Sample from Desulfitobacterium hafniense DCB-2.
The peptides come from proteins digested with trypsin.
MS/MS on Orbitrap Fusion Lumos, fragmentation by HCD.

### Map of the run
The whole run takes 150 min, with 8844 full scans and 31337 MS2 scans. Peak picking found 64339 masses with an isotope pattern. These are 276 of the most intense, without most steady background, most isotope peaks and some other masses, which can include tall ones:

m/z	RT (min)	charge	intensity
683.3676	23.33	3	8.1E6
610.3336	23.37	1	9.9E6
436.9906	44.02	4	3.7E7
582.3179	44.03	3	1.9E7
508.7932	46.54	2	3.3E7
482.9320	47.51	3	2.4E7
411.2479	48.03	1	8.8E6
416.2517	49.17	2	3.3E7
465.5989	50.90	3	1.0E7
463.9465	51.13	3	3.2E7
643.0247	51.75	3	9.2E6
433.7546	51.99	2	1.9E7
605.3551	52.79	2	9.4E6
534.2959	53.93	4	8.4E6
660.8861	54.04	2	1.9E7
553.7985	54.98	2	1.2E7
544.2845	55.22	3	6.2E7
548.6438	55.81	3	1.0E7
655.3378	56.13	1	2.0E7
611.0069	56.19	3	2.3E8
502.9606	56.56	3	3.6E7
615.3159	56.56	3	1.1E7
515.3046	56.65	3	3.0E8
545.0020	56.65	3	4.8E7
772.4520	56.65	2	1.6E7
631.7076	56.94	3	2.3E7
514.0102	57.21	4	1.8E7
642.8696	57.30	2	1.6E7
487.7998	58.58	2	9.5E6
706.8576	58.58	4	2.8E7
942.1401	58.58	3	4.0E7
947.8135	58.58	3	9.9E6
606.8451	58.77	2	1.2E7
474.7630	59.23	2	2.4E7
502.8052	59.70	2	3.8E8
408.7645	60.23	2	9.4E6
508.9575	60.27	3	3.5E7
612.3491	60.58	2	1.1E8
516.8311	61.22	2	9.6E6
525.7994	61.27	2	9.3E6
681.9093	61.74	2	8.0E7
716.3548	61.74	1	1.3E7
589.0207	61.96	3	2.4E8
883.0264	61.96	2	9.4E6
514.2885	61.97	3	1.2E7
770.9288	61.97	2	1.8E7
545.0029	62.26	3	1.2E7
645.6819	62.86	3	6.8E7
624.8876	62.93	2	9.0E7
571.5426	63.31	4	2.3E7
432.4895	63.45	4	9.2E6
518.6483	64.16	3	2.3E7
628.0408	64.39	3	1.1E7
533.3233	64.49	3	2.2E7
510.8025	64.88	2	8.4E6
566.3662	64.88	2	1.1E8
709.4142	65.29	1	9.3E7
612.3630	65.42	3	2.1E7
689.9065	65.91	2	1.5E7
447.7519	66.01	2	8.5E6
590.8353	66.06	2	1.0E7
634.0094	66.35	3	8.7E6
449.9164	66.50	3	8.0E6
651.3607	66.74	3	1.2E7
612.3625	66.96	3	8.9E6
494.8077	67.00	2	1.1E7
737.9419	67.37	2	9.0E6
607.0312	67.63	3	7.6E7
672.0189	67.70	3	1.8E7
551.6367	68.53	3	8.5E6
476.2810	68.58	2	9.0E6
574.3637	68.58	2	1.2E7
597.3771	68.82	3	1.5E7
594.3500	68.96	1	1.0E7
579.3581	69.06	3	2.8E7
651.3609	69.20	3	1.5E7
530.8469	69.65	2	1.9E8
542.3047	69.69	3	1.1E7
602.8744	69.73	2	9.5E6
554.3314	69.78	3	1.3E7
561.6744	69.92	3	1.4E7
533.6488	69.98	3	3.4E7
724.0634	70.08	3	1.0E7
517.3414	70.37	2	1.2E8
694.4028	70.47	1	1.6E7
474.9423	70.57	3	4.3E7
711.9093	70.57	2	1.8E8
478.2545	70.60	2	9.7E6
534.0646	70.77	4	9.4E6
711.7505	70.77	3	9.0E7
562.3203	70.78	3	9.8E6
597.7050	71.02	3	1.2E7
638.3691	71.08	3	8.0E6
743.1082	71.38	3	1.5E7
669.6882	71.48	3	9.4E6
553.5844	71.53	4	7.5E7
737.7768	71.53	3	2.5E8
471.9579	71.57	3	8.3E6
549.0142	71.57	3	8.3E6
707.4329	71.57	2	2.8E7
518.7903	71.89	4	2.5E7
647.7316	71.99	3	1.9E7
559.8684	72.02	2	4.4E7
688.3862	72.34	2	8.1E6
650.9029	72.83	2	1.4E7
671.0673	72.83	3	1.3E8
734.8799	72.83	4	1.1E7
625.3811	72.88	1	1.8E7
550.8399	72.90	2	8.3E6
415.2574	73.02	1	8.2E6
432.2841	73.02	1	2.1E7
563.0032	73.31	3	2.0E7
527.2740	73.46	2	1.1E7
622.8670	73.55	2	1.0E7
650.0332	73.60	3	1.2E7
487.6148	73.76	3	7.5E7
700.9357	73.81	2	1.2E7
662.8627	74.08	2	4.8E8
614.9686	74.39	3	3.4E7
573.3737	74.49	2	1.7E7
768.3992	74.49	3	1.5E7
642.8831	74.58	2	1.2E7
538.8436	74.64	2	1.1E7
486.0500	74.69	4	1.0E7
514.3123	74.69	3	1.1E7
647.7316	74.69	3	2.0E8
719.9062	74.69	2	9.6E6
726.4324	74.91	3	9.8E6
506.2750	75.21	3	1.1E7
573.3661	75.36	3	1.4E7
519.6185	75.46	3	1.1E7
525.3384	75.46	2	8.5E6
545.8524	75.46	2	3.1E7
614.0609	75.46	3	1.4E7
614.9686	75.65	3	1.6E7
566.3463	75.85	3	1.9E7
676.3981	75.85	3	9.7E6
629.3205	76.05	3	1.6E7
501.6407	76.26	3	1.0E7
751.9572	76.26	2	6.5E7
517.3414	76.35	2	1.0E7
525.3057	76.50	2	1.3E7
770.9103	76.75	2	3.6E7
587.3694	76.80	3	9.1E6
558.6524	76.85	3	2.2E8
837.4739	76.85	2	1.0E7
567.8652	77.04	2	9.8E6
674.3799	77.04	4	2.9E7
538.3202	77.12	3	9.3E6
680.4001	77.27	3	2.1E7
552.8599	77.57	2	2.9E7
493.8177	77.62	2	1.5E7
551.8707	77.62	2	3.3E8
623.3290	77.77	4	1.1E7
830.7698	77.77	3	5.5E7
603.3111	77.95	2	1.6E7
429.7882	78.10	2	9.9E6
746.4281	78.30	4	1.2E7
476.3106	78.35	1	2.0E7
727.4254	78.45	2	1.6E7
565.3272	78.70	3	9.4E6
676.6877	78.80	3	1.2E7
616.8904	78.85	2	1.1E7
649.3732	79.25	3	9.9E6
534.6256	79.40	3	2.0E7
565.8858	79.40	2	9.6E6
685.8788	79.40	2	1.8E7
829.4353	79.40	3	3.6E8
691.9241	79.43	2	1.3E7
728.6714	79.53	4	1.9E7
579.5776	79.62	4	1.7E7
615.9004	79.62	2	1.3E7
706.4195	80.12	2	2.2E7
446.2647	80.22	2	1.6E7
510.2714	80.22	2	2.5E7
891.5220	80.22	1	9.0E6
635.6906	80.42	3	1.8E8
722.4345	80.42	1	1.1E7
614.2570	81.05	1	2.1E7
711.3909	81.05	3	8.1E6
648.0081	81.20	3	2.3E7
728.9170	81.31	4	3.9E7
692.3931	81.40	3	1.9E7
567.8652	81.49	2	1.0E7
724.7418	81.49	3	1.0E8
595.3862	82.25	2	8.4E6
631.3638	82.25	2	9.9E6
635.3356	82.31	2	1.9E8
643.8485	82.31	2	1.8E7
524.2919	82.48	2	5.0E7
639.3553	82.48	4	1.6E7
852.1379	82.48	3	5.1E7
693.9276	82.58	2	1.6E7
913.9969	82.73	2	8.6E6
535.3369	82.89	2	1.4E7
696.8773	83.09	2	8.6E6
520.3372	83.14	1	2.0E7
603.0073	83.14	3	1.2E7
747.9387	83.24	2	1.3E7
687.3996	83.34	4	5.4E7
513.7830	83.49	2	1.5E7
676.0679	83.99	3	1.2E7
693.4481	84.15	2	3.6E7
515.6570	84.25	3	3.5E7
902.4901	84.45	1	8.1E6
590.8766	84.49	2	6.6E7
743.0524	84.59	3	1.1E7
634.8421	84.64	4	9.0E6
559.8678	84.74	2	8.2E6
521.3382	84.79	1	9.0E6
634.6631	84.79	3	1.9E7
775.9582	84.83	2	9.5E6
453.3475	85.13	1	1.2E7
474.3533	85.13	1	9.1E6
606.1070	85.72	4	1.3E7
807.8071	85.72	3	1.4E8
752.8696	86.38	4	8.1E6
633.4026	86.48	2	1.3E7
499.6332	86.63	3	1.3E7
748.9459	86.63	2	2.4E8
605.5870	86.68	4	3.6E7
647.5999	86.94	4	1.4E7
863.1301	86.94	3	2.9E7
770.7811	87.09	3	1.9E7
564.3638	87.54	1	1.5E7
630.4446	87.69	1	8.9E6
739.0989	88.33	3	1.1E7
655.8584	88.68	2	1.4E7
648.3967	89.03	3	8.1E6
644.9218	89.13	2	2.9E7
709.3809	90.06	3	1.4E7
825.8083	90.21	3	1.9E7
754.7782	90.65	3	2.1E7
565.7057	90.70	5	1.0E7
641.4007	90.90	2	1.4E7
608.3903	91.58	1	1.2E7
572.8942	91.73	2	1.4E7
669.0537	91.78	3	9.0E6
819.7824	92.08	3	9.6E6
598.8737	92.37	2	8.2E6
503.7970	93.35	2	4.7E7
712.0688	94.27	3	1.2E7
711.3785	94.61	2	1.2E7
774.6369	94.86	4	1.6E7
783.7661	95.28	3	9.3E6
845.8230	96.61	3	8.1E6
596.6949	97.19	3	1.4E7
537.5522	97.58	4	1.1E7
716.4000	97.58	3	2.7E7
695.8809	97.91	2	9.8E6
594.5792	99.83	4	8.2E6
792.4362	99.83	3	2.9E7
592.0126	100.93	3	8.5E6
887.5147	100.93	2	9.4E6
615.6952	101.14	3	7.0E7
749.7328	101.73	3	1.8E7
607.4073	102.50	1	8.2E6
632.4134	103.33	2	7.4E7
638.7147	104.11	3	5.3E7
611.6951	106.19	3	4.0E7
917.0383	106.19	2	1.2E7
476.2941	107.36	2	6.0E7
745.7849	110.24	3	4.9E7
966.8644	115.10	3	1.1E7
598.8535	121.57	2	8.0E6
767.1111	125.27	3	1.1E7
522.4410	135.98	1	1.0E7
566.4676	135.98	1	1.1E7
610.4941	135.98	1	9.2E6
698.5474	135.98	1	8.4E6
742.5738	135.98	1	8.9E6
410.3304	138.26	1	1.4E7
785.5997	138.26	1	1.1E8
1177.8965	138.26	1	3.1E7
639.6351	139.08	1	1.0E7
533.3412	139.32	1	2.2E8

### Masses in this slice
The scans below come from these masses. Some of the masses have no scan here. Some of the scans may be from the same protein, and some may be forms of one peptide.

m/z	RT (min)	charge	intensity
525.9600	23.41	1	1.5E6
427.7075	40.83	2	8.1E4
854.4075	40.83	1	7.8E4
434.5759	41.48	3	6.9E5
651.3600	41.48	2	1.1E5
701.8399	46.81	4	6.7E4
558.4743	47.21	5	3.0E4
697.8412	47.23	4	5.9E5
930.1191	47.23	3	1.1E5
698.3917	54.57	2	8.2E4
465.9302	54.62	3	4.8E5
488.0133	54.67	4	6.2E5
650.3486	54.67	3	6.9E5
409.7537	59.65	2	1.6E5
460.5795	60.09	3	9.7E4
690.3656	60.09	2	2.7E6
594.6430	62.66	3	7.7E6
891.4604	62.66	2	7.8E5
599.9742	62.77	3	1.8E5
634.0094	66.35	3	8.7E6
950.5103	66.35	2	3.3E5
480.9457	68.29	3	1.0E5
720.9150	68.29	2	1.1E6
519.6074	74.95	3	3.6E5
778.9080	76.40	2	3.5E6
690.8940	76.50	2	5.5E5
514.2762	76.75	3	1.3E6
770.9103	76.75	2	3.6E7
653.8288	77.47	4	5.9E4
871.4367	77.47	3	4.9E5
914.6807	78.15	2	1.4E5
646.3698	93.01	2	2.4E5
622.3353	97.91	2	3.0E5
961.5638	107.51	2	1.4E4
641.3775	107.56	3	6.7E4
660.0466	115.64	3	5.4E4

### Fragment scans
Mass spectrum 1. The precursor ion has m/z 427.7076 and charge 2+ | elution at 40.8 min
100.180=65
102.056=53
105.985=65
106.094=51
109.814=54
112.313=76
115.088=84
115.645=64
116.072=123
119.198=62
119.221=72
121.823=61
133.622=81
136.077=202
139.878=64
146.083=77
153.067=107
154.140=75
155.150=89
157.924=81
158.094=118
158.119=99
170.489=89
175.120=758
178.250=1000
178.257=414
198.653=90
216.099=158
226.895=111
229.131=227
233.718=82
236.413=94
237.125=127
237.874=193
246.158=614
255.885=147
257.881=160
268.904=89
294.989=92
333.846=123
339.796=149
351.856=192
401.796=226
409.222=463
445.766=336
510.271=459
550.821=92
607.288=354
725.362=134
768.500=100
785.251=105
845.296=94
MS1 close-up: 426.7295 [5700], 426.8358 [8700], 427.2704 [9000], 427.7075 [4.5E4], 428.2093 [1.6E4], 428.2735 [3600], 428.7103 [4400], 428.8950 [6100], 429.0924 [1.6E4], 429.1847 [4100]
Assignments:
175.120	y1
246.158	y2
409.222	y3
510.271	y4
725.362	y6
158.094	y1-NH3
229.131	y2-NH3
607.288	y5-NH3
102.056	a1
136.077	Imm-Y
Rank 1: [Acetyl]-STNTYAR
Chance of being right: 99%
Source protein: Uncharacterized protein (Dhaf_0247, B8G0P6)

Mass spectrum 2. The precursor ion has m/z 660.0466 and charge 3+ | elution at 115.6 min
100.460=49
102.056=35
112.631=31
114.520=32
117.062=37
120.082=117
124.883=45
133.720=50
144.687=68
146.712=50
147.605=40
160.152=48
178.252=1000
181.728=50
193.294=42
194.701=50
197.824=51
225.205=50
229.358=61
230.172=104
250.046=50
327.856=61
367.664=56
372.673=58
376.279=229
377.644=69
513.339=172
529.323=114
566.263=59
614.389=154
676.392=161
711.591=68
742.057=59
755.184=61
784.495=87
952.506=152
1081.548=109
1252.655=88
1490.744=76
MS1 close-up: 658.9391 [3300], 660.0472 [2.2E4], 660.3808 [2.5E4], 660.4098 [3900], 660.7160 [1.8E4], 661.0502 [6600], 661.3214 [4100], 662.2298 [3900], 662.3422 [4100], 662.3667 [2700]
Assignments:
376.279	y1
513.339	y2
614.389	y3
784.495	y5
529.323	b3
676.392	b4
952.506	b6
1081.548	b7
102.056	Imm-E
120.082	Imm-F
230.172	whole tag
Rank 1: [TMT6plex]-AIDFFEELGITHK[TMT6plex]
Chance of being right: 99%
Source protein: HI0933 family protein (Dhaf_4030, B8FT24)

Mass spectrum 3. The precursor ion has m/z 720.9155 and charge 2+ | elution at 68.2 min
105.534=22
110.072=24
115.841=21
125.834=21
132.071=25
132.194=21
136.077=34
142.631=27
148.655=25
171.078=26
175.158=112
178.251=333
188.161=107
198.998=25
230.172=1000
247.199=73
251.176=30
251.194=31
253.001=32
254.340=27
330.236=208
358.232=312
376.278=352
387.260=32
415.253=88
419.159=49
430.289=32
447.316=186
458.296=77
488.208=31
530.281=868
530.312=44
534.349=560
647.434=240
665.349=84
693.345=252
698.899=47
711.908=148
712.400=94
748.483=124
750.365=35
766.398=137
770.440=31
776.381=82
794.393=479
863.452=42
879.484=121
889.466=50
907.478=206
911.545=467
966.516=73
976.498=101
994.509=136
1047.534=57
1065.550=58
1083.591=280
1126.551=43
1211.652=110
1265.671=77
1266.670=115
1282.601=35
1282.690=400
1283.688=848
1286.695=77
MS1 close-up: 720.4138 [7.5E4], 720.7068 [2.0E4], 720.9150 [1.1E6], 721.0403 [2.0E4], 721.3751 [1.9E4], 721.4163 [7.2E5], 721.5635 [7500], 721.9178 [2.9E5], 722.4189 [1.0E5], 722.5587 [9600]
Assignments:
376.278	y1
447.316	y2
534.349	y3
647.434	y4
748.483	y5
911.545	y6
1083.591	y8
358.232	b1
415.253	b2
530.281	b3
693.345	b4
794.393	b5
907.478	b6
994.509	b7
1065.550	b8
430.289	y2-NH3
776.381	b5-H2O
889.466	b6-H2O
976.498	b7-H2O
1047.534	b8-H2O
330.236	a1
387.260	a2
665.349	a4
766.398	a5
879.484	a6
966.516	a7
711.908	precursor-H2O 2+
712.400	precursor-NH3 2+
136.077	Imm-Y
230.172	whole tag
Rank 1: [TMT6plex]-QGDYTISAK[TMT6plex]
Chance of being right: 99%
Source protein: Urocanate reductase (Dhaf_3960, B8FSI5)

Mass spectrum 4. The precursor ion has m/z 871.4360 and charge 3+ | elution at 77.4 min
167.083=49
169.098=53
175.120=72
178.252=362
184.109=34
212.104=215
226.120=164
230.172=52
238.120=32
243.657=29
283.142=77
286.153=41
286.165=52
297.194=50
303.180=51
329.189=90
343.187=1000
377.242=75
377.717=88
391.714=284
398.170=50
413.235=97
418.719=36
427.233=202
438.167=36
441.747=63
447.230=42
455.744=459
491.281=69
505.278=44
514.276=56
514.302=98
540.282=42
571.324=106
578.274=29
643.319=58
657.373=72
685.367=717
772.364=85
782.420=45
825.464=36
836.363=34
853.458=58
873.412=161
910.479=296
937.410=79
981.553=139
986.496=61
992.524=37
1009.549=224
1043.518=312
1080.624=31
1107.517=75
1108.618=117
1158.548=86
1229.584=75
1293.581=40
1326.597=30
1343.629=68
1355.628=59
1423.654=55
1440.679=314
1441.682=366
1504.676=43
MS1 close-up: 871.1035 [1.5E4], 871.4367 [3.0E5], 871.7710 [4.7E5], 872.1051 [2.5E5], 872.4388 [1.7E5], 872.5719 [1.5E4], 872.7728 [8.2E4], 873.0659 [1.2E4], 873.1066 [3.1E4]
Assignments:
175.120	y1
303.180	y2
578.274	y4
836.363	y6
937.410	y7
1107.517	y9
1293.581	y11
1504.676	y13
377.242	b1
514.302	b2
571.324	b3
286.165	b3 2+
685.367	b4
343.187	b4 2+
782.420	b5
391.714	b5 2+
853.458	b6
427.233	b6 2+
910.479	b7
455.744	b7 2+
1009.549	b8
505.278	b8 2+
1108.618	b9
286.153	y2-NH3
514.276	y4-CH4SO
643.319	y5-CH4SO
772.364	y6-CH4SO
873.412	y7-CH4SO
986.496	y8-CH4SO
1043.518	y9-CH4SO
1158.548	y10-CH4SO
1229.584	y11-CH4SO
1343.629	y12-CH4SO
1440.679	y13-CH4SO
418.719	b6-NH3 2+
447.230	b7-NH3 2+
992.524	b8-NH3
657.373	a4
825.464	a6
981.553	a8
1080.624	a9
169.098	internal PA
184.109	internal NP-CO
212.104	internal NP
226.120	internal PAG
283.142	internal NPA
398.170	internal PNAD
230.172	whole tag
1441.682	y13-CH4SO isotope
Rank 1: [TMT6plex]-FHGNPAGVVPNADGLTEEQM[Oxidation]QR
Chance of being right: 99%
Source protein: Phenazine biosynthesis protein PhzF family (Dhaf_2532, B8FUE5)

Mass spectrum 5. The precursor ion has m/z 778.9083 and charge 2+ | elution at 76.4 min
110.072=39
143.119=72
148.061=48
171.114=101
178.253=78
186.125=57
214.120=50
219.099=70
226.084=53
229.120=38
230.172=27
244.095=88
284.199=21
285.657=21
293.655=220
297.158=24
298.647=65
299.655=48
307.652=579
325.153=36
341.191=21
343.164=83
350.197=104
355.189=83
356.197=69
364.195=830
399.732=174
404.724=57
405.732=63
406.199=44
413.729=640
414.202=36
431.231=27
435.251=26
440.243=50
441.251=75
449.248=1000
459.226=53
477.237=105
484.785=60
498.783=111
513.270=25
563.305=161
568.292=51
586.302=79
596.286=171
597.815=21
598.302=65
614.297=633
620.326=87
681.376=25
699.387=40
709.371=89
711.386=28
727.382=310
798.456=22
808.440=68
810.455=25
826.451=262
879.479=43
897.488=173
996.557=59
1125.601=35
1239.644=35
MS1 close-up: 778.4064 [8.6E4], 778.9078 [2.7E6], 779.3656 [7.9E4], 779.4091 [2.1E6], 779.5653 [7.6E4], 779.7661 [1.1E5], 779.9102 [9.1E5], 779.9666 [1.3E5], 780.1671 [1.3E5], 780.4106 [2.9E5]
Assignments:
148.061	y1
219.099	y2
614.297	b3
727.382	b4
826.451	b5
897.488	b6
449.248	b6 2+
996.557	b7
498.783	b7 2+
1125.601	b8
563.305	b8 2+
1239.644	b9
620.326	b9 2+
414.202	y4-H2O
596.286	b3-H2O
709.371	b4-H2O
808.440	b5-H2O
879.479	b6-H2O
440.243	b6-H2O 2+
586.302	a3
699.387	a4
798.456	a5
143.119	internal VA-CO
171.114	internal VA
186.125	internal NV-CO
214.120	internal NV
226.084	internal EN-H2O
229.120	internal VE
244.095	internal EN
284.199	internal LVA
325.153	internal VEN-H2O
343.164	internal VEN
110.072	Imm-H
230.172	whole tag
Rank 1: [TMT6plex]-C[Carbamidomethyl]AH[Oxidation]LVAVENVAE
Chance of being right: 35%
Source protein: Large ribosomal subunit protein uL30 (rpmD, B8G1Y4), if the peptide is right

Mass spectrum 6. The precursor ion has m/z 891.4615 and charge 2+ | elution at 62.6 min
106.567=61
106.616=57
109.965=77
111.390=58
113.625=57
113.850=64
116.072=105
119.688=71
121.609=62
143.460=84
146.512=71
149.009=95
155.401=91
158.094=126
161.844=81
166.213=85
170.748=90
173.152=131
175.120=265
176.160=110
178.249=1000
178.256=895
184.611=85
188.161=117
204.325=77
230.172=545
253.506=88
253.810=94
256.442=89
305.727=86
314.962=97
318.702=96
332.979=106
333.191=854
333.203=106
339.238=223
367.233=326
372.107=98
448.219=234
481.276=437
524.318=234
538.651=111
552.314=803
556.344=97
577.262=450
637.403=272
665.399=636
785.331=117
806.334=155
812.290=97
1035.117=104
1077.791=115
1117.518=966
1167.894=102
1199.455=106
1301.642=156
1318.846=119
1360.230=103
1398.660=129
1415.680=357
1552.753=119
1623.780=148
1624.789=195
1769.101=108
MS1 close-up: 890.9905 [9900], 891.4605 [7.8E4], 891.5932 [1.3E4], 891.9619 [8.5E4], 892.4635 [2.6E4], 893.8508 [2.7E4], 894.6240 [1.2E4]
Assignments:
175.120	y1
333.191	y3
448.219	y4
577.262	y5
806.334	y7
1117.518	y10
1301.642	y12
1415.680	y13
367.233	b1
481.276	b2
552.314	b3
665.399	b4
158.094	y1-NH3
1398.660	y13-NH3
339.238	a1
524.318	a3
637.403	a4
230.172	whole tag
Rank 1: [TMT6plex]-HNALPTINDEDSAR
Chance of being right: 99%
Source protein: Outer membrane efflux protein (Dhaf_4479, B8FWI2)

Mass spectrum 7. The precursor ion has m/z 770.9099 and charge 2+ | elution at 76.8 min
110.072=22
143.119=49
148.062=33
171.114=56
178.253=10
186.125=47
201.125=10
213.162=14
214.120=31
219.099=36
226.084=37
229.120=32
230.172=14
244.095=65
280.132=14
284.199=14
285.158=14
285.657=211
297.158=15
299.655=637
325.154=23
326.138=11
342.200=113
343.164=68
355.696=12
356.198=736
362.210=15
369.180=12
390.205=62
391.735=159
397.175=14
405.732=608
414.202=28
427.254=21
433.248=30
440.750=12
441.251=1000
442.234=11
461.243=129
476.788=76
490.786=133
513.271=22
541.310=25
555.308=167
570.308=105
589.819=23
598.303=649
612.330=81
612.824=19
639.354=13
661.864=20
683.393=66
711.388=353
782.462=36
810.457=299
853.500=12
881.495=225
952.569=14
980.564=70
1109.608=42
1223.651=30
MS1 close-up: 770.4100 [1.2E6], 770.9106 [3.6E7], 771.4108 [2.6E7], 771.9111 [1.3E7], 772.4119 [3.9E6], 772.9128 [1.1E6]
Assignments:
148.062	y1
219.099	y2
390.205	b1
461.243	b2
598.303	b3
711.388	b4
810.457	b5
881.495	b6
441.251	b6 2+
980.564	b7
490.786	b7 2+
1109.608	b8
555.308	b8 2+
1223.651	b9
612.330	b9 2+
661.864	b10 2+
414.202	y4-H2O
362.210	a1
433.248	a2
570.308	a3
683.393	a4
782.462	a5
853.500	a6
952.569	a7
143.119	internal VA-CO
171.114	internal VA
186.125	internal NV-CO
201.125	internal VE-CO
213.162	internal LV
214.120	internal NV
226.084	internal EN-H2O
229.120	internal VE
244.095	internal EN
284.199	internal LVA
285.158	internal NVA
325.154	internal VEN-H2O
343.164	internal VEN
442.234	internal VENV
110.072	Imm-H
230.172	whole tag
Rank 1: [TMT6plex]-C[Carbamidomethyl]AHLVAVENVAE
Chance of being right: 99%
Source protein: Large ribosomal subunit protein uL30 (rpmD, B8G1Y4)

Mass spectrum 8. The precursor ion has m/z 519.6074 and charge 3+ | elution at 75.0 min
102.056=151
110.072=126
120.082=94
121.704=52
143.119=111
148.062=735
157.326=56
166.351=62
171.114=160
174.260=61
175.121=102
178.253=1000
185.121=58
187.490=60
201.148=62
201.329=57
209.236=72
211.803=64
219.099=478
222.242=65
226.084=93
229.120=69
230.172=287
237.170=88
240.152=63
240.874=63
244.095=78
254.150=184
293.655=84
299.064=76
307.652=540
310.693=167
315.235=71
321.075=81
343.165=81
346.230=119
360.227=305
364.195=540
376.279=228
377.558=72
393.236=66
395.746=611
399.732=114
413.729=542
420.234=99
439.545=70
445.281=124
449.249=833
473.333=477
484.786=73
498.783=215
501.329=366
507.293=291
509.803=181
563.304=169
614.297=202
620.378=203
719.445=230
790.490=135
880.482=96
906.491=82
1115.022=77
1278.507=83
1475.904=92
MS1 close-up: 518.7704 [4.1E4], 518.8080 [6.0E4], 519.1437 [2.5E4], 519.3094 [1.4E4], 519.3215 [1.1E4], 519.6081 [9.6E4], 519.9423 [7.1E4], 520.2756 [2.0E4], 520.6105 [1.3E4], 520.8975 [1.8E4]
Against scan 7, the neutral mass is about 16.00 Da heavier. Recurring here: scan 7's y1 and y2. Moved by the same mass, divided by the ion's charge: scan 7's b3 to 614.297, b6 2+ to 449.249, b7 2+ to 498.783, b8 2+ to 563.304.
Assignments:
148.062	y1
219.099	y2
614.297	b3
307.652	b3 2+
364.195	b4 2+
413.729	b5 2+
449.249	b6 2+
498.783	b7 2+
563.304	b8 2+
343.165	internal VEN
102.056	Imm-E
110.072	Imm-H
230.172	whole tag
Rank 1: [TMT6plex]-C[Carbamidomethyl]AH[Oxidation]LVAVENVAE
Chance of being right: 75%
Source protein: Large ribosomal subunit protein uL30 (rpmD, B8G1Y4), if the peptide is right

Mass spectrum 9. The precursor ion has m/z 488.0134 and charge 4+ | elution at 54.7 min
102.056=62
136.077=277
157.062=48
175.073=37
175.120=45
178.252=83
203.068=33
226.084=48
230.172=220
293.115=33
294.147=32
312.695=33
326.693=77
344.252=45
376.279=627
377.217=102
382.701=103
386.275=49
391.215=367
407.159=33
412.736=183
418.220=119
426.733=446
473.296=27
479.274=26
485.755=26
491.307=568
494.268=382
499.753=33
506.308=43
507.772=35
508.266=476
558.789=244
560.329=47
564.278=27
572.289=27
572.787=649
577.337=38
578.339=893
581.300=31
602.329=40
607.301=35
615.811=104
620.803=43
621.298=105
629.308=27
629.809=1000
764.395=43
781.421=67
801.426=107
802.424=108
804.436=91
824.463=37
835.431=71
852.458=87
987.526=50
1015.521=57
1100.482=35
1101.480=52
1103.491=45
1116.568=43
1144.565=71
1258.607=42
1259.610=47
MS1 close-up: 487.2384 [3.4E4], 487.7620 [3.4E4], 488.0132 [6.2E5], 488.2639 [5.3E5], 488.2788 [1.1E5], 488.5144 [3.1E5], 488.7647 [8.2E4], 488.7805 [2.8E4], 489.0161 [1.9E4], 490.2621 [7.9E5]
Assignments:
376.279	y1
491.307	y2
578.339	y3
386.275	b1
326.693	b3 2+
781.421	b4
391.215	b4 2+
852.458	b5
426.733	b5 2+
1015.521	b6
508.266	b6 2+
1144.565	b7
572.787	b7 2+
1258.607	b8
629.809	b8 2+
473.296	y2-H2O
560.329	y3-H2O
506.308	b2-NH3
764.395	b4-NH3
382.701	b4-NH3 2+
835.431	b5-NH3
418.220	b5-NH3 2+
499.753	b6-NH3 2+
564.278	b7-NH3 2+
620.803	b8-H2O 2+
621.298	b8-NH3 2+
824.463	a5
987.526	a6
1116.568	a7
175.073	internal SD-CO
203.068	internal SD
293.115	internal YE
407.159	internal YEN
102.056	Imm-E
136.077	Imm-Y
230.172	whole tag
1259.610	b8 isotope
Rank 1: [TMT6plex]-RHEEAYENISDK[TMT6plex]
Chance of being right: 99%
Source protein: Superfamily I DNA/RNA helicase (Dhaf_0634, B8FV53)

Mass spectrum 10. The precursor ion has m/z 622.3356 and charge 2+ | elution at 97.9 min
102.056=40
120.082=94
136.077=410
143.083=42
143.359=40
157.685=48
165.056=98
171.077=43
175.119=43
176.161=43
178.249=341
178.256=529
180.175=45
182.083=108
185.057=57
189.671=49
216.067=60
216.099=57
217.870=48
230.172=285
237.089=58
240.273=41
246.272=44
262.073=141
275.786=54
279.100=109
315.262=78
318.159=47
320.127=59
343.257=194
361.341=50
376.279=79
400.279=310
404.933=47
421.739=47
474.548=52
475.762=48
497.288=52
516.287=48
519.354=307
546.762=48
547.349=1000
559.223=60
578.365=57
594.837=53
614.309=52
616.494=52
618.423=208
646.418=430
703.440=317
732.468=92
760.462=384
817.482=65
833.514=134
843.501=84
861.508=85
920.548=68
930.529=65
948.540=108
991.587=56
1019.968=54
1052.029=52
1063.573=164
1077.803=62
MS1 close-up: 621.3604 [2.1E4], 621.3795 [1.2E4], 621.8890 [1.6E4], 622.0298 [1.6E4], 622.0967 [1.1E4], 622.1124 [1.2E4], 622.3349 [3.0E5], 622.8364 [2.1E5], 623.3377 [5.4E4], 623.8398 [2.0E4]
Assignments:
182.083	y1
343.257	b1
400.279	b2
547.349	b3
646.418	b4
703.440	b5
760.462	b6
861.508	b7
948.540	b8
279.100	y2-NH3
843.501	b7-H2O
930.529	b8-H2O
315.262	a1
519.354	a3
618.423	a4
732.468	a6
833.514	a7
920.548	a8
216.099	internal GGT
120.082	Imm-F
136.077	Imm-Y
230.172	whole tag
Rank 1: [TMT6plex]-LGFVGGTSNY
Chance of being right: 99%
Source protein: Urocanate reductase (Dhaf_3960, B8FSI5)

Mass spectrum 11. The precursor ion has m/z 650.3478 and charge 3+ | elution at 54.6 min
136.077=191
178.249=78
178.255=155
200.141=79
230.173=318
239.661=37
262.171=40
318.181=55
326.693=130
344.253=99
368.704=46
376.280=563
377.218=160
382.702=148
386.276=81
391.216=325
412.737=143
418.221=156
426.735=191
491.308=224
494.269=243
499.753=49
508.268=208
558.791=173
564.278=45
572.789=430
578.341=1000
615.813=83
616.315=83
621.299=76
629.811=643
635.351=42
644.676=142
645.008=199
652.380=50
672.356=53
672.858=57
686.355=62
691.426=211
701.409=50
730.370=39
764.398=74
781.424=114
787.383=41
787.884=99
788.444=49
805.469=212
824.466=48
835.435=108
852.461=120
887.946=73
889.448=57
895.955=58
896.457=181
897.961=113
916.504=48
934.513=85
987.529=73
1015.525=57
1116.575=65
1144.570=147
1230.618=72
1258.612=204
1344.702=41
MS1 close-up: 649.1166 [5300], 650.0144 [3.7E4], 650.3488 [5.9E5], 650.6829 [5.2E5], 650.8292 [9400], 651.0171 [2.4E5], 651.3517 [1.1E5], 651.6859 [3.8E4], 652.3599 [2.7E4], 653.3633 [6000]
Same neutral mass as scan 9, in a different charge state and at about the same time. Shared peaks include that scan's b6 2+, b7, b7 2+, b8, b8 2+, y1, y2 and y3.
Assignments:
376.280	y1
491.308	y2
578.341	y3
691.426	y4
805.469	y5
934.513	y6
386.276	b1
262.171	b2 2+
652.380	b3
326.693	b3 2+
781.424	b4
391.216	b4 2+
852.461	b5
426.735	b5 2+
1015.525	b6
508.268	b6 2+
1144.570	b7
572.789	b7 2+
1258.612	b8
629.811	b8 2+
686.355	b9 2+
787.383	b11 2+
788.444	y5-NH3
916.504	y6-H2O
635.351	b3-NH3
318.181	b3-NH3 2+
764.398	b4-NH3
382.702	b4-NH3 2+
835.435	b5-NH3
418.221	b5-NH3 2+
499.753	b6-NH3 2+
564.278	b7-NH3 2+
621.299	b8-NH3 2+
824.466	a5
987.529	a6
1116.575	a7
1230.618	a8
644.676	precursor-NH3 3+
136.077	Imm-Y
230.173	whole tag
645.008	precursor-NH3 3+ isotope
Rank 1: [TMT6plex]-RHEEAYENISDK[TMT6plex]
Chance of being right: 99%
Source protein: Superfamily I DNA/RNA helicase (Dhaf_0634, B8FV53)

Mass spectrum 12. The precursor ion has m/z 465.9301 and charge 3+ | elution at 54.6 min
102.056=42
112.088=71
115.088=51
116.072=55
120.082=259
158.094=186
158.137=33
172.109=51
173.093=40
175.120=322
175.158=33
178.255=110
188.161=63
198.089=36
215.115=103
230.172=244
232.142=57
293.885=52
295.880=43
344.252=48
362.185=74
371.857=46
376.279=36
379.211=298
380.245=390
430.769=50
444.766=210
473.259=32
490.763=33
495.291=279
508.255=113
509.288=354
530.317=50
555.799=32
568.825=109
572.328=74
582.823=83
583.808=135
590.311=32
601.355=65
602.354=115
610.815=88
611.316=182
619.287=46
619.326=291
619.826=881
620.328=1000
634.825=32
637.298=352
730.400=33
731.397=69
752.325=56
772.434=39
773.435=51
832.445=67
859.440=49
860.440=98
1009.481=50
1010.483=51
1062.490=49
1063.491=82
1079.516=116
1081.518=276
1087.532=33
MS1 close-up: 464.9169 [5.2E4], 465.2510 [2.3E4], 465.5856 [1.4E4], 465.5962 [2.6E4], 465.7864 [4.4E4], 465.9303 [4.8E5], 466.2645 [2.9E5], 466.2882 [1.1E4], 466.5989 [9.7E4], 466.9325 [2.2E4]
Assignments:
175.120	y1
232.142	y2
379.211	y3
508.255	y4
637.298	y5
752.325	y6
380.245	b3 2+
444.766	b4 2+
509.288	b5 2+
582.823	b6 2+
158.094	y1-NH3
215.115	y2-NH3
362.185	y3-NH3
619.287	y5-H2O
102.056	Imm-E
112.088	Imm-R-NH3
120.082	Imm-F
230.172	whole tag
Rank 1: [TMT6plex]-GK[TMT6plex]DEEFGR
Chance of being right: 99%
Source protein: Urocanate reductase (Dhaf_3960, B8FSI5)

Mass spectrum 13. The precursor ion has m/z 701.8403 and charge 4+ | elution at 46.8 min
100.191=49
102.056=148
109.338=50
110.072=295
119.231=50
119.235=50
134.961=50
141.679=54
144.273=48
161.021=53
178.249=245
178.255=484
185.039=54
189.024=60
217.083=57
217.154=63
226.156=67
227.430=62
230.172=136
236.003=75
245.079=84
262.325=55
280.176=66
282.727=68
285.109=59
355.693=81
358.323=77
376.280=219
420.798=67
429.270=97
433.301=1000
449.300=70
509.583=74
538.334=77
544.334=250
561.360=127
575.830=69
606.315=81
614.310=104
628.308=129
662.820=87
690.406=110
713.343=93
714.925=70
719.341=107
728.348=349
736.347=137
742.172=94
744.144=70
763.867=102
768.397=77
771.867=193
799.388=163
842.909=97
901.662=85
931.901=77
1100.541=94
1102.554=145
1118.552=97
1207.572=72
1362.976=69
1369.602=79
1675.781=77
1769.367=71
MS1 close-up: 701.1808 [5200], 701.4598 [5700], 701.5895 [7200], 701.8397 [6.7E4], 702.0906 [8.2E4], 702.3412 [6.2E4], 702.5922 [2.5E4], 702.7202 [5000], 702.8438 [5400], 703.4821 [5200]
Assignments:
376.280	y1
433.301	y2
217.154	y2 2+
561.360	y3
690.406	y4
429.270	b2
355.693	b4 2+
1118.552	b8
628.308	b9 2+
736.347	b11 2+
771.867	b12 2+
842.909	b14 2+
544.334	y3-NH3
1100.541	b8-H2O
662.820	b10-H2O 2+
217.083	internal SE
245.079	internal ED
102.056	Imm-E
110.072	Imm-H
230.172	whole tag
Rank 1: [TMT6plex]-AQH[Oxidation]QASSYHSEAAAGEEDEQGK[TMT6plex]
Chance of being right: 70%
Source protein: Superfamily I DNA/RNA helicase (Dhaf_0634, B8FV53), if the peptide is right

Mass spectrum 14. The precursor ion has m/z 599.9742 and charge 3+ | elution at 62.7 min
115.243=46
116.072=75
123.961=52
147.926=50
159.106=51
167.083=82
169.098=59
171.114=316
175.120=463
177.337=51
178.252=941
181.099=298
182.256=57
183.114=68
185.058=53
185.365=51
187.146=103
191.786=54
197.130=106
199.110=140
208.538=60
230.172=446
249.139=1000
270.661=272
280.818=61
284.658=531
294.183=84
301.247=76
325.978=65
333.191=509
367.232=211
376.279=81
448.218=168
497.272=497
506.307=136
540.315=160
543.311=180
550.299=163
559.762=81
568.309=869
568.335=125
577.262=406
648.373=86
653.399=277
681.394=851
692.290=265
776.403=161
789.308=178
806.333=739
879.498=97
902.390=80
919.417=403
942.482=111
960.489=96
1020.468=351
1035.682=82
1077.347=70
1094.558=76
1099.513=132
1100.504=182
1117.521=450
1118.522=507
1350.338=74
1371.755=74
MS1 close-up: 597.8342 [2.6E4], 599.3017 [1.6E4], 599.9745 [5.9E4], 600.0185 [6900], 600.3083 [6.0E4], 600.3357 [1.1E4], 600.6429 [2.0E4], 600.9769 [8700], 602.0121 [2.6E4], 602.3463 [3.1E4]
Assignments:
175.120	y1
333.191	y3
448.218	y4
577.262	y5
692.290	y6
806.333	y7
919.417	y8
1020.468	y9
1117.521	y10
497.272	b2
249.139	b2 2+
568.309	b3
284.658	b3 2+
681.394	b4
879.498	b6
789.308	y7-NH3
902.390	y8-NH3
1099.513	y10-H2O
1100.504	y10-NH3
550.299	b3-H2O
540.315	a3
653.399	a4
171.114	internal PT-CO
181.099	internal PT-H2O
199.110	internal PT
230.172	whole tag
1118.522	y10 isotope
Rank 1: [TMT6plex]-H[Oxidation]NALPTINDEDSAR
Chance of being right: 45%
Source protein: Outer membrane efflux protein (Dhaf_4479, B8FWI2), if the peptide is right

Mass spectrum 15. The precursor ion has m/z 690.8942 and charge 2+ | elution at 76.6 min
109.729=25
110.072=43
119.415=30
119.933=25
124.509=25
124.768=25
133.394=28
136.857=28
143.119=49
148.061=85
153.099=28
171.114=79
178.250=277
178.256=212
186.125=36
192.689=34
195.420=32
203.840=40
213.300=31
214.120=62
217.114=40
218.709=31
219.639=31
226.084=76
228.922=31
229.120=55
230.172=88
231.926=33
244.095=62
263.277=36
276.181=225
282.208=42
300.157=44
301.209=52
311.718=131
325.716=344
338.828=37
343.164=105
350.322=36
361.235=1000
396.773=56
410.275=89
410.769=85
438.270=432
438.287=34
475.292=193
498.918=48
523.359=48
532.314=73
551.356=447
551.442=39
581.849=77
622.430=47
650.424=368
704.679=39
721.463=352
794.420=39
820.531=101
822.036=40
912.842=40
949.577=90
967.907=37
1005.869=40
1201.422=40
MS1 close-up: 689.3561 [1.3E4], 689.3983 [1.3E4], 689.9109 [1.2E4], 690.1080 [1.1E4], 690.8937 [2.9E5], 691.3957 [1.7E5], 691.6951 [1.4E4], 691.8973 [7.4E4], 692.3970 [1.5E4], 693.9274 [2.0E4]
Relative to scan 7, the neutral mass is about 160.03 Da lighter. The peaks in common include that scan's y1. Shifted by that mass: that scan's b2 to 301.209 (b1 here), b3 to 438.270 (b2 here), b4 to 551.356 (b3 here), b5 to 650.424 (b4 here), b6 to 721.463 (b5 here).
Assignments:
148.061	y1
301.209	b1
438.270	b2
551.356	b3
650.424	b4
721.463	b5
361.235	b5 2+
820.531	b6
410.769	b6 2+
949.577	b7
475.292	b7 2+
532.314	b8 2+
581.849	b9 2+
300.157	y3-H2O
410.275	a2
523.359	a3
622.430	a4
143.119	internal VA-CO
171.114	internal VA
186.125	internal NV-CO
214.120	internal NV
226.084	internal EN-H2O
229.120	internal VE
244.095	internal EN
343.164	internal VEN
110.072	Imm-H
230.172	whole tag
Rank 1: [TMT6plex]-AHLVAVENVAE
Chance of being right: 99%
Source protein: Large ribosomal subunit protein uL30 (rpmD, B8G1Y4)

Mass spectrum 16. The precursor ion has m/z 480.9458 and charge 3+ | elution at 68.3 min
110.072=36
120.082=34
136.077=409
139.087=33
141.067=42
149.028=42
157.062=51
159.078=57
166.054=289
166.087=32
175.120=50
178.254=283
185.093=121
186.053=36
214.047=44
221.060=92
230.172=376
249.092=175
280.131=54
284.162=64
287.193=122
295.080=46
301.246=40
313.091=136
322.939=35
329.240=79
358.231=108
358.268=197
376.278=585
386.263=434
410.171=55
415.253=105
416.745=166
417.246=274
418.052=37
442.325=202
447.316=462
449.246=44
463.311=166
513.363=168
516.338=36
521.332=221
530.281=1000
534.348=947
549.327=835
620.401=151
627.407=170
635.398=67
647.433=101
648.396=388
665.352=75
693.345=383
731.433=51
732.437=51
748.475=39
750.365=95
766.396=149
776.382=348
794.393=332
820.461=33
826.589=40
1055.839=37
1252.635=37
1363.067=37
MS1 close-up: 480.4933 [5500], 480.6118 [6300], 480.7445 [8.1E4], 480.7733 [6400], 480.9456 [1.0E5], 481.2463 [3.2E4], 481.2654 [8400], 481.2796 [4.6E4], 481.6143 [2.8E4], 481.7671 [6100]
The same neutral mass as scan 3, at another charge and at about the same time. The peaks in common include that scan's b3, b4, b5, y1, y2, y3, y4 and y5.
Assignments:
376.278	y1
447.316	y2
534.348	y3
647.433	y4
748.475	y5
358.231	b1
415.253	b2
530.281	b3
693.345	b4
794.393	b5
358.268	y1-H2O
516.338	y3-H2O
776.382	b5-H2O
665.352	a4
766.396	a5
141.067	internal SA-H2O
159.078	internal SA
136.077	Imm-Y
230.172	whole tag
Rank 1: [TMT6plex]-QGDYTISAK[TMT6plex]
Chance of being right: 99%
Source protein: Urocanate reductase (Dhaf_3960, B8FSI5)

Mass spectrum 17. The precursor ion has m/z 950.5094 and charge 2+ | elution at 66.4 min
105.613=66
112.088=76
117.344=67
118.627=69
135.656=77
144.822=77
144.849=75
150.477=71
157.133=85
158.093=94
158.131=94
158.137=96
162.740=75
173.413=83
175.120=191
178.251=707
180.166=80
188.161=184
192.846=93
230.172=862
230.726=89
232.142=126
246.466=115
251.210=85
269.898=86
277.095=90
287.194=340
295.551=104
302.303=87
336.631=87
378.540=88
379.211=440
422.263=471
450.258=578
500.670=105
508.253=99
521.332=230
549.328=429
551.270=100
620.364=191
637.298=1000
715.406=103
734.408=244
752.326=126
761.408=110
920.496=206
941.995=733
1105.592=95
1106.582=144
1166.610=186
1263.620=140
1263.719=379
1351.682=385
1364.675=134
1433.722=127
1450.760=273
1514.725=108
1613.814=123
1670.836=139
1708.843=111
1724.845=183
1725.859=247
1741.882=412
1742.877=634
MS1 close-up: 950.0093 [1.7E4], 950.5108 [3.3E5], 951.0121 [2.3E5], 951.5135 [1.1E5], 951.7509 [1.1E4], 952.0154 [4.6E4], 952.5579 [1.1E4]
Against scan 12, this peptide measures about 504.24 Da heavier. Shared peaks include that scan's y1, y2, y3, y4, y5 and y6. Shifted by that mass, divided by the ion's charge: that scan's b5 2+ to 761.408 (b10 2+ here).
Assignments:
175.120	y1
232.142	y2
379.211	y3
508.253	y4
637.298	y5
752.326	y6
1166.610	y8
1351.682	y10
1450.760	y11
1613.814	y12
287.194	b1
450.258	b2
549.328	b3
620.364	b4
734.408	b5
1263.719	b8
761.408	b10 2+
158.093	y1-NH3
1263.620	y9-NH3
1433.722	y11-NH3
422.263	a2
521.332	a3
941.995	precursor-NH3 2+
112.088	Imm-R-NH3
230.172	whole tag
Rank 1: [TMT6plex]-GYVANGK[TMT6plex]DEEFGR
Chance of being right: 99%
Source protein: Urocanate reductase (Dhaf_3960, B8FSI5)

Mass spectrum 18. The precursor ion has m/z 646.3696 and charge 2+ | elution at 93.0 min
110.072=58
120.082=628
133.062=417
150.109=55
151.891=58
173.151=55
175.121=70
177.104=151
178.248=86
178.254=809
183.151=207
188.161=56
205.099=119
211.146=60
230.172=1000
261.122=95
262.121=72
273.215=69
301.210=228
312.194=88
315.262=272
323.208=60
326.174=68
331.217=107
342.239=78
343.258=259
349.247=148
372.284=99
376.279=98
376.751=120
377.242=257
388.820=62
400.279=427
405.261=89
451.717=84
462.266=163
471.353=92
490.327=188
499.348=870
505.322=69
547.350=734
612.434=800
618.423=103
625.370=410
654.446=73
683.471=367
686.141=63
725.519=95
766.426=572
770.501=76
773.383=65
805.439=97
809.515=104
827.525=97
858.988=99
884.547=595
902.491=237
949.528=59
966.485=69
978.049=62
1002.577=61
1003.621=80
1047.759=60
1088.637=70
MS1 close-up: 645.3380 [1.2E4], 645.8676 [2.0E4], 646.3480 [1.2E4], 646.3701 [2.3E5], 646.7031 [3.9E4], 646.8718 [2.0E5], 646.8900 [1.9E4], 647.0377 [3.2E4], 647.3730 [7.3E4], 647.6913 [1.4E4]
Assignments:
133.062	y1
261.122	y3
301.210	b1
400.279	b2
499.348	b3
612.434	b4
683.471	b5
770.501	b6
827.525	b7
884.547	b8
1088.637	b10
809.515	b7-H2O
273.215	a1
372.284	a2
471.353	a3
262.121	internal GGF
120.082	Imm-F
230.172	whole tag
Rank 1: [TMT6plex]-AVVIASGGFGAN
Chance of being right: 99%
Source protein: Urocanate reductase (Dhaf_3960, B8FSI5)

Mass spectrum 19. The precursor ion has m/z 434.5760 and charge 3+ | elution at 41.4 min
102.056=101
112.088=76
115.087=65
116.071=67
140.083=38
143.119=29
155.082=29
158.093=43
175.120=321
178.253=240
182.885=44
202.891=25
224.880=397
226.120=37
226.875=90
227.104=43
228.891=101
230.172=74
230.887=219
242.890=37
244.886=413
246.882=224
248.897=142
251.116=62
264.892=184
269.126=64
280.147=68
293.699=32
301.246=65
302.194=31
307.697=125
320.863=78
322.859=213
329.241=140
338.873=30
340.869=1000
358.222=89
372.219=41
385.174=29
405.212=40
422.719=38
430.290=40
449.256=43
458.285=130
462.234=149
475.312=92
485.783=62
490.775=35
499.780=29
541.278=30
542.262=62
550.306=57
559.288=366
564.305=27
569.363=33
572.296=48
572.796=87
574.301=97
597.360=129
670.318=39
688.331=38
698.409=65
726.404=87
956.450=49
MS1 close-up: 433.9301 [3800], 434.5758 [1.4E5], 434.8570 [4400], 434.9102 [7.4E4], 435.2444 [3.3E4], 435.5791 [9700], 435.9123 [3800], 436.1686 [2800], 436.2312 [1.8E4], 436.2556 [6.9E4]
Assignments:
175.120	y1
405.212	y3
462.234	y4
559.288	y5
280.147	y5 2+
688.331	y6
422.719	y7 2+
329.241	b1
458.285	b2
307.697	b3 2+
372.219	b4 2+
449.256	b6 2+
499.780	b7 2+
564.305	b8 2+
158.093	y1-NH3
541.278	y5-H2O
542.262	y5-NH3
670.318	y6-H2O
956.450	y8-NH3
597.360	b3-NH3
726.404	b4-NH3
490.775	b7-H2O 2+
301.246	a1
430.290	a2
385.174	internal EPGT
102.056	Imm-E
112.088	Imm-R-NH3
230.172	whole tag
Rank 1: [TMT6plex]-VEREPGTER
Chance of being right: 99%
Source protein: Superfamily I DNA/RNA helicase (Dhaf_0634, B8FV53)

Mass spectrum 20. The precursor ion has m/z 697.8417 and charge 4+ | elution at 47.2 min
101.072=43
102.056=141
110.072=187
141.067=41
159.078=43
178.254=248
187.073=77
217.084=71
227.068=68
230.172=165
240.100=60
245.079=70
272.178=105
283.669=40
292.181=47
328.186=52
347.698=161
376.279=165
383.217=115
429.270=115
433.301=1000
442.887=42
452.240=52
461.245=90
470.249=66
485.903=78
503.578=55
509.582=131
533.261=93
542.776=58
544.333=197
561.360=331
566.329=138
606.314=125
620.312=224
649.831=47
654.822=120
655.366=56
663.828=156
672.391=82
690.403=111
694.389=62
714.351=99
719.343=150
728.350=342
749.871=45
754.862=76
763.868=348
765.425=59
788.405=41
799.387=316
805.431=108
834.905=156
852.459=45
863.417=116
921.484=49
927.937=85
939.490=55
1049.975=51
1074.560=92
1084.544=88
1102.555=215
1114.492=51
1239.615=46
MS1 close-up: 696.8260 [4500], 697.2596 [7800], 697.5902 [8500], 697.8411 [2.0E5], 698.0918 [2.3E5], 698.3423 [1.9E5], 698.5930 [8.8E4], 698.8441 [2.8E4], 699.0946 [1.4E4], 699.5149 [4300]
Assignments:
376.279	y1
433.301	y2
561.360	y3
690.403	y4
805.431	y5
429.270	b2
566.329	b3
283.669	b3 2+
694.389	b4
347.698	b4 2+
765.425	b5
383.217	b5 2+
852.459	b6
939.490	b7
470.249	b7 2+
1102.555	b8
1239.615	b9
620.312	b9 2+
663.828	b10 2+
442.887	b10 3+
728.350	b11 2+
485.903	b11 3+
763.868	b12 2+
509.582	b12 3+
799.387	b13 2+
533.261	b13 3+
834.905	b14 2+
863.417	b15 2+
927.937	b16 2+
1049.975	b18 2+
1114.492	b19 2+
544.333	y3-NH3
672.391	y4-H2O
788.405	y5-NH3
921.484	b7-H2O
461.245	b7-H2O 2+
1084.544	b8-H2O
542.776	b8-H2O 2+
654.822	b10-H2O 2+
719.343	b11-H2O 2+
754.862	b12-H2O 2+
1074.560	a8
141.067	internal AS-H2O
159.078	internal AS
187.073	internal GE
217.084	internal SE
227.068	internal ED-H2O
245.079	internal ED
101.072	Imm-Q
102.056	Imm-E
110.072	Imm-H
230.172	whole tag
Rank 1: [TMT6plex]-AQHQASSYHSEAAAGEEDEQGK[TMT6plex]
Chance of being right: 99%
Source protein: Superfamily I DNA/RNA helicase (Dhaf_0634, B8FV53)

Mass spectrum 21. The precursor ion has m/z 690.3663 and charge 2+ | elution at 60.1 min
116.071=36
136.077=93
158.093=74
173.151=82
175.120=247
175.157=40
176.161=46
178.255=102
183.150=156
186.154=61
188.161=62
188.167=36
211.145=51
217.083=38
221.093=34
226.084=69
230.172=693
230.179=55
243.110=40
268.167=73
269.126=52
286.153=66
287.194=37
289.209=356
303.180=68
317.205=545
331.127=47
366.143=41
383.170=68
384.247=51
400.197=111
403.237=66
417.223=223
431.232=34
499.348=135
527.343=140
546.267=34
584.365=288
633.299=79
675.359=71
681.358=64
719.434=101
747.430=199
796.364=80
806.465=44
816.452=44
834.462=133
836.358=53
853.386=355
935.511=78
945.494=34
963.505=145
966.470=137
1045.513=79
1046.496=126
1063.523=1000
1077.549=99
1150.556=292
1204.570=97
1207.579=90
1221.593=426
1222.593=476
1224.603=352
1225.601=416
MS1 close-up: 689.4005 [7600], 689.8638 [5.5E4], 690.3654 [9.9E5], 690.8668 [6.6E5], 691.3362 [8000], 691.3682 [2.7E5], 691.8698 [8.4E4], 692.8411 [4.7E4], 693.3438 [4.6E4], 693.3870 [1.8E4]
Assignments:
175.120	y1
303.180	y2
417.223	y3
546.267	y4
633.299	y5
796.364	y6
853.386	y7
966.470	y8
1063.523	y9
317.205	b1
527.343	b3
584.365	b4
747.430	b5
834.462	b6
963.505	b7
1077.549	b8
158.093	y1-NH3
286.153	y2-NH3
400.197	y3-NH3
836.358	y7-NH3
1045.513	y9-H2O
1046.496	y9-NH3
816.452	b6-H2O
945.494	b7-H2O
289.209	a1
499.348	a3
719.434	a5
806.465	a6
935.511	a7
681.358	precursor-H2O 2+
183.150	internal PI-CO
211.145	internal PI
217.083	internal SE
221.093	internal GY
243.110	internal NQ
268.167	internal PIG
331.127	internal SEN
431.232	internal PIGY
136.077	Imm-Y
230.172	whole tag
Rank 1: [TMT6plex]-SPIGYSENQR
Chance of being right: 99%
Source protein: Large ribosomal subunit protein uL30 (rpmD, B8G1Y4)

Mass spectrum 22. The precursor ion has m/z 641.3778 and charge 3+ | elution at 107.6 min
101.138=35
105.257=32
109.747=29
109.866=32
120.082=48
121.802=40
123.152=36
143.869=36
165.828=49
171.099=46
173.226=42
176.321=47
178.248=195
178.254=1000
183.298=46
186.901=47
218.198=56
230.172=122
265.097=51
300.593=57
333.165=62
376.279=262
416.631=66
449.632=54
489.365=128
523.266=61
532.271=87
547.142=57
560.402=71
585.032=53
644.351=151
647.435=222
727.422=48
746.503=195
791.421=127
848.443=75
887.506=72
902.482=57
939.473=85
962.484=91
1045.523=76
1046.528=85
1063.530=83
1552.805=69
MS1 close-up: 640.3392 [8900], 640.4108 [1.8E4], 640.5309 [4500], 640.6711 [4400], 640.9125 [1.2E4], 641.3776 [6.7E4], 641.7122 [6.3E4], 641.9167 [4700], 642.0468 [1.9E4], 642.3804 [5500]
Assignments:
376.279	y1
489.365	y2
560.402	y3
647.435	y4
746.503	y5
644.351	b4
791.421	b5
848.443	b6
962.484	b7
1063.530	b8
1045.523	b8-H2O
120.082	Imm-F
230.172	whole tag
1046.528	b8-H2O isotope
Rank 1: [TMT6plex]-EVGEFGNTIVSALK[TMT6plex]
Chance of being right: 99%
Source protein: Urocanate reductase (Dhaf_3960, B8FSI5)

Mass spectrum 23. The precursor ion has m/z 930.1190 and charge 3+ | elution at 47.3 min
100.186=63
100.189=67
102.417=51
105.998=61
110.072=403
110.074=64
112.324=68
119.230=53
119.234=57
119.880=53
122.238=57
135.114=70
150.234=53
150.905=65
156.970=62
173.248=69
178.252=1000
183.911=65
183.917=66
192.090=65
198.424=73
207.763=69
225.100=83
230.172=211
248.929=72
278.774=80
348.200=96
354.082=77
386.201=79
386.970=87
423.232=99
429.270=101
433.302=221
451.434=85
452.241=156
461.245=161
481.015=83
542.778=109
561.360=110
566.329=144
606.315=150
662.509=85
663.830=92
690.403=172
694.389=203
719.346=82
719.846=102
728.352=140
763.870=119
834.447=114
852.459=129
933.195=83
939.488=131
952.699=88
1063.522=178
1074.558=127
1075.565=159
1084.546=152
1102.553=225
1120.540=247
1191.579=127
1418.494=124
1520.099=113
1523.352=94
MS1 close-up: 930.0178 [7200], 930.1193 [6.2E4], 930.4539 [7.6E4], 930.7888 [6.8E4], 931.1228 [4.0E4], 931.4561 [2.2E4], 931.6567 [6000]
The same neutral mass as scan 20, at another charge and at about the same time. Recurring here: scan 20's b7, b8, b10 2+, b11 2+, b12 2+, y2, y3 and y4.
Assignments:
433.302	y2
561.360	y3
690.403	y4
1063.522	y7
1120.540	y8
1191.579	y9
429.270	b2
566.329	b3
694.389	b4
852.459	b6
939.488	b7
1102.553	b8
663.830	b10 2+
728.352	b11 2+
763.870	b12 2+
834.447	b6-H2O
461.245	b7-H2O 2+
1084.546	b8-H2O
542.778	b8-H2O 2+
719.346	b11-H2O 2+
1074.558	a8
225.100	internal HS
110.072	Imm-H
230.172	whole tag
719.846	b11-H2O 2+ isotope
1075.565	a8 isotope
Rank 1: [TMT6plex]-AQHQASSYHSEAAAGEEDEQGK[TMT6plex]
Chance of being right: 99%
Source protein: Superfamily I DNA/RNA helicase (Dhaf_0634, B8FV53)

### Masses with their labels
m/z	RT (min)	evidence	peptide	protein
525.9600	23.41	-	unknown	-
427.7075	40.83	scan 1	[Acetyl]-STNTYAR	Uncharacterized protein (B8G0P6)
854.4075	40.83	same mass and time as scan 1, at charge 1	[Acetyl]-STNTYAR	Uncharacterized protein (B8G0P6)
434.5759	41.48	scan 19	[TMT6plex]-VEREPGTER	Superfamily I DNA/RNA helicase (B8FV53)
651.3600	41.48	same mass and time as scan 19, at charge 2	[TMT6plex]-VEREPGTER	Superfamily I DNA/RNA helicase (B8FV53)
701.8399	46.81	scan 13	[TMT6plex]-AQH[Oxidation]QASSYHSEAAAGEEDEQGK[TMT6plex] (uncertain)	Superfamily I DNA/RNA helicase (B8FV53), if the peptide is right
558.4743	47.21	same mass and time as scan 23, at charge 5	[TMT6plex]-AQHQASSYHSEAAAGEEDEQGK[TMT6plex]	Superfamily I DNA/RNA helicase (B8FV53)
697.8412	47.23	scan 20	[TMT6plex]-AQHQASSYHSEAAAGEEDEQGK[TMT6plex]	Superfamily I DNA/RNA helicase (B8FV53)
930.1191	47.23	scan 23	[TMT6plex]-AQHQASSYHSEAAAGEEDEQGK[TMT6plex]	Superfamily I DNA/RNA helicase (B8FV53)
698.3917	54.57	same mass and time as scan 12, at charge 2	[TMT6plex]-GK[TMT6plex]DEEFGR	Urocanate reductase (B8FSI5)
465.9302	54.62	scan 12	[TMT6plex]-GK[TMT6plex]DEEFGR	Urocanate reductase (B8FSI5)
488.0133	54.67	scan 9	[TMT6plex]-RHEEAYENISDK[TMT6plex]	Superfamily I DNA/RNA helicase (B8FV53)
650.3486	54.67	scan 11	[TMT6plex]-RHEEAYENISDK[TMT6plex]	Superfamily I DNA/RNA helicase (B8FV53)
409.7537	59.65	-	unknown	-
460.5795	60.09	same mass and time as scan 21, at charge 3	[TMT6plex]-SPIGYSENQR	rpmD
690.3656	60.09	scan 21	[TMT6plex]-SPIGYSENQR	rpmD
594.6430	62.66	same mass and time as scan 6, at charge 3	[TMT6plex]-HNALPTINDEDSAR	Outer membrane efflux protein (B8FWI2)
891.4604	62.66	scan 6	[TMT6plex]-HNALPTINDEDSAR	Outer membrane efflux protein (B8FWI2)
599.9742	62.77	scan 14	[TMT6plex]-H[Oxidation]NALPTINDEDSAR (only a guess)	Outer membrane efflux protein (B8FWI2), if the peptide is right
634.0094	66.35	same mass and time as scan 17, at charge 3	[TMT6plex]-GYVANGK[TMT6plex]DEEFGR	Urocanate reductase (B8FSI5)
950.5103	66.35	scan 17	[TMT6plex]-GYVANGK[TMT6plex]DEEFGR	Urocanate reductase (B8FSI5)
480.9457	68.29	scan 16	[TMT6plex]-QGDYTISAK[TMT6plex]	Urocanate reductase (B8FSI5)
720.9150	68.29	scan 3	[TMT6plex]-QGDYTISAK[TMT6plex]	Urocanate reductase (B8FSI5)
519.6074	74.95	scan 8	[TMT6plex]-C[Carbamidomethyl]AH[Oxidation]LVAVENVAE (uncertain)	rpmD, if the peptide is right
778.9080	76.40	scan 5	[TMT6plex]-C[Carbamidomethyl]AH[Oxidation]LVAVENVAE (only a guess)	rpmD, if the peptide is right
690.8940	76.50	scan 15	[TMT6plex]-AHLVAVENVAE	rpmD
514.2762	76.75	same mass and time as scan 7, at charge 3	[TMT6plex]-C[Carbamidomethyl]AHLVAVENVAE	rpmD
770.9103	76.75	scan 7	[TMT6plex]-C[Carbamidomethyl]AHLVAVENVAE	rpmD
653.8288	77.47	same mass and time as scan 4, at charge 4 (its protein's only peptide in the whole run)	[TMT6plex]-FHGNPAGVVPNADGLTEEQM[Oxidation]QR	Phenazine biosynthesis protein PhzF family (B8FUE5) (rests on one peptide)
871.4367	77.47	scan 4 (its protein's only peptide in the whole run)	[TMT6plex]-FHGNPAGVVPNADGLTEEQM[Oxidation]QR	Phenazine biosynthesis protein PhzF family (B8FUE5) (rests on one peptide)
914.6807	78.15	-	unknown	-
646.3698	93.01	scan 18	[TMT6plex]-AVVIASGGFGAN	Urocanate reductase (B8FSI5)
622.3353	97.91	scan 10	[TMT6plex]-LGFVGGTSNY	Urocanate reductase (B8FSI5)
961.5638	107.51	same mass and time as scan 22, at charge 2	[TMT6plex]-EVGEFGNTIVSALK[TMT6plex]	Urocanate reductase (B8FSI5)
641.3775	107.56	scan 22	[TMT6plex]-EVGEFGNTIVSALK[TMT6plex]	Urocanate reductase (B8FSI5)
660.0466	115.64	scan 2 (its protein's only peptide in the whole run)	[TMT6plex]-AIDFFEELGITHK[TMT6plex]	HI0933 family protein (B8FT24) (rests on one peptide)

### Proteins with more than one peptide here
- Scans 3, 10, 12, 16, 17, 18 and 22: 6 peptides of Urocanate reductase (Dhaf_3960, B8FSI5). These scans cover residues 178-187, 263-276, 311-331 and 482-494 of its 577 residues.
- Scans 7, 15 and 21: 3 peptides of Large ribosomal subunit protein uL30 (rpmD, B8G1Y4). These scans cover residues 10-19 and 49-60 of its 60 residues. Scans 5 and 8 may belong here too.
- Scans 9, 11, 19, 20 and 23: 3 peptides of Superfamily I DNA/RNA helicase (Dhaf_0634, B8FV53). These scans cover residues 177-188, 866-887 and 1007-1015 of its 1584 residues. Scan 13 may belong here too.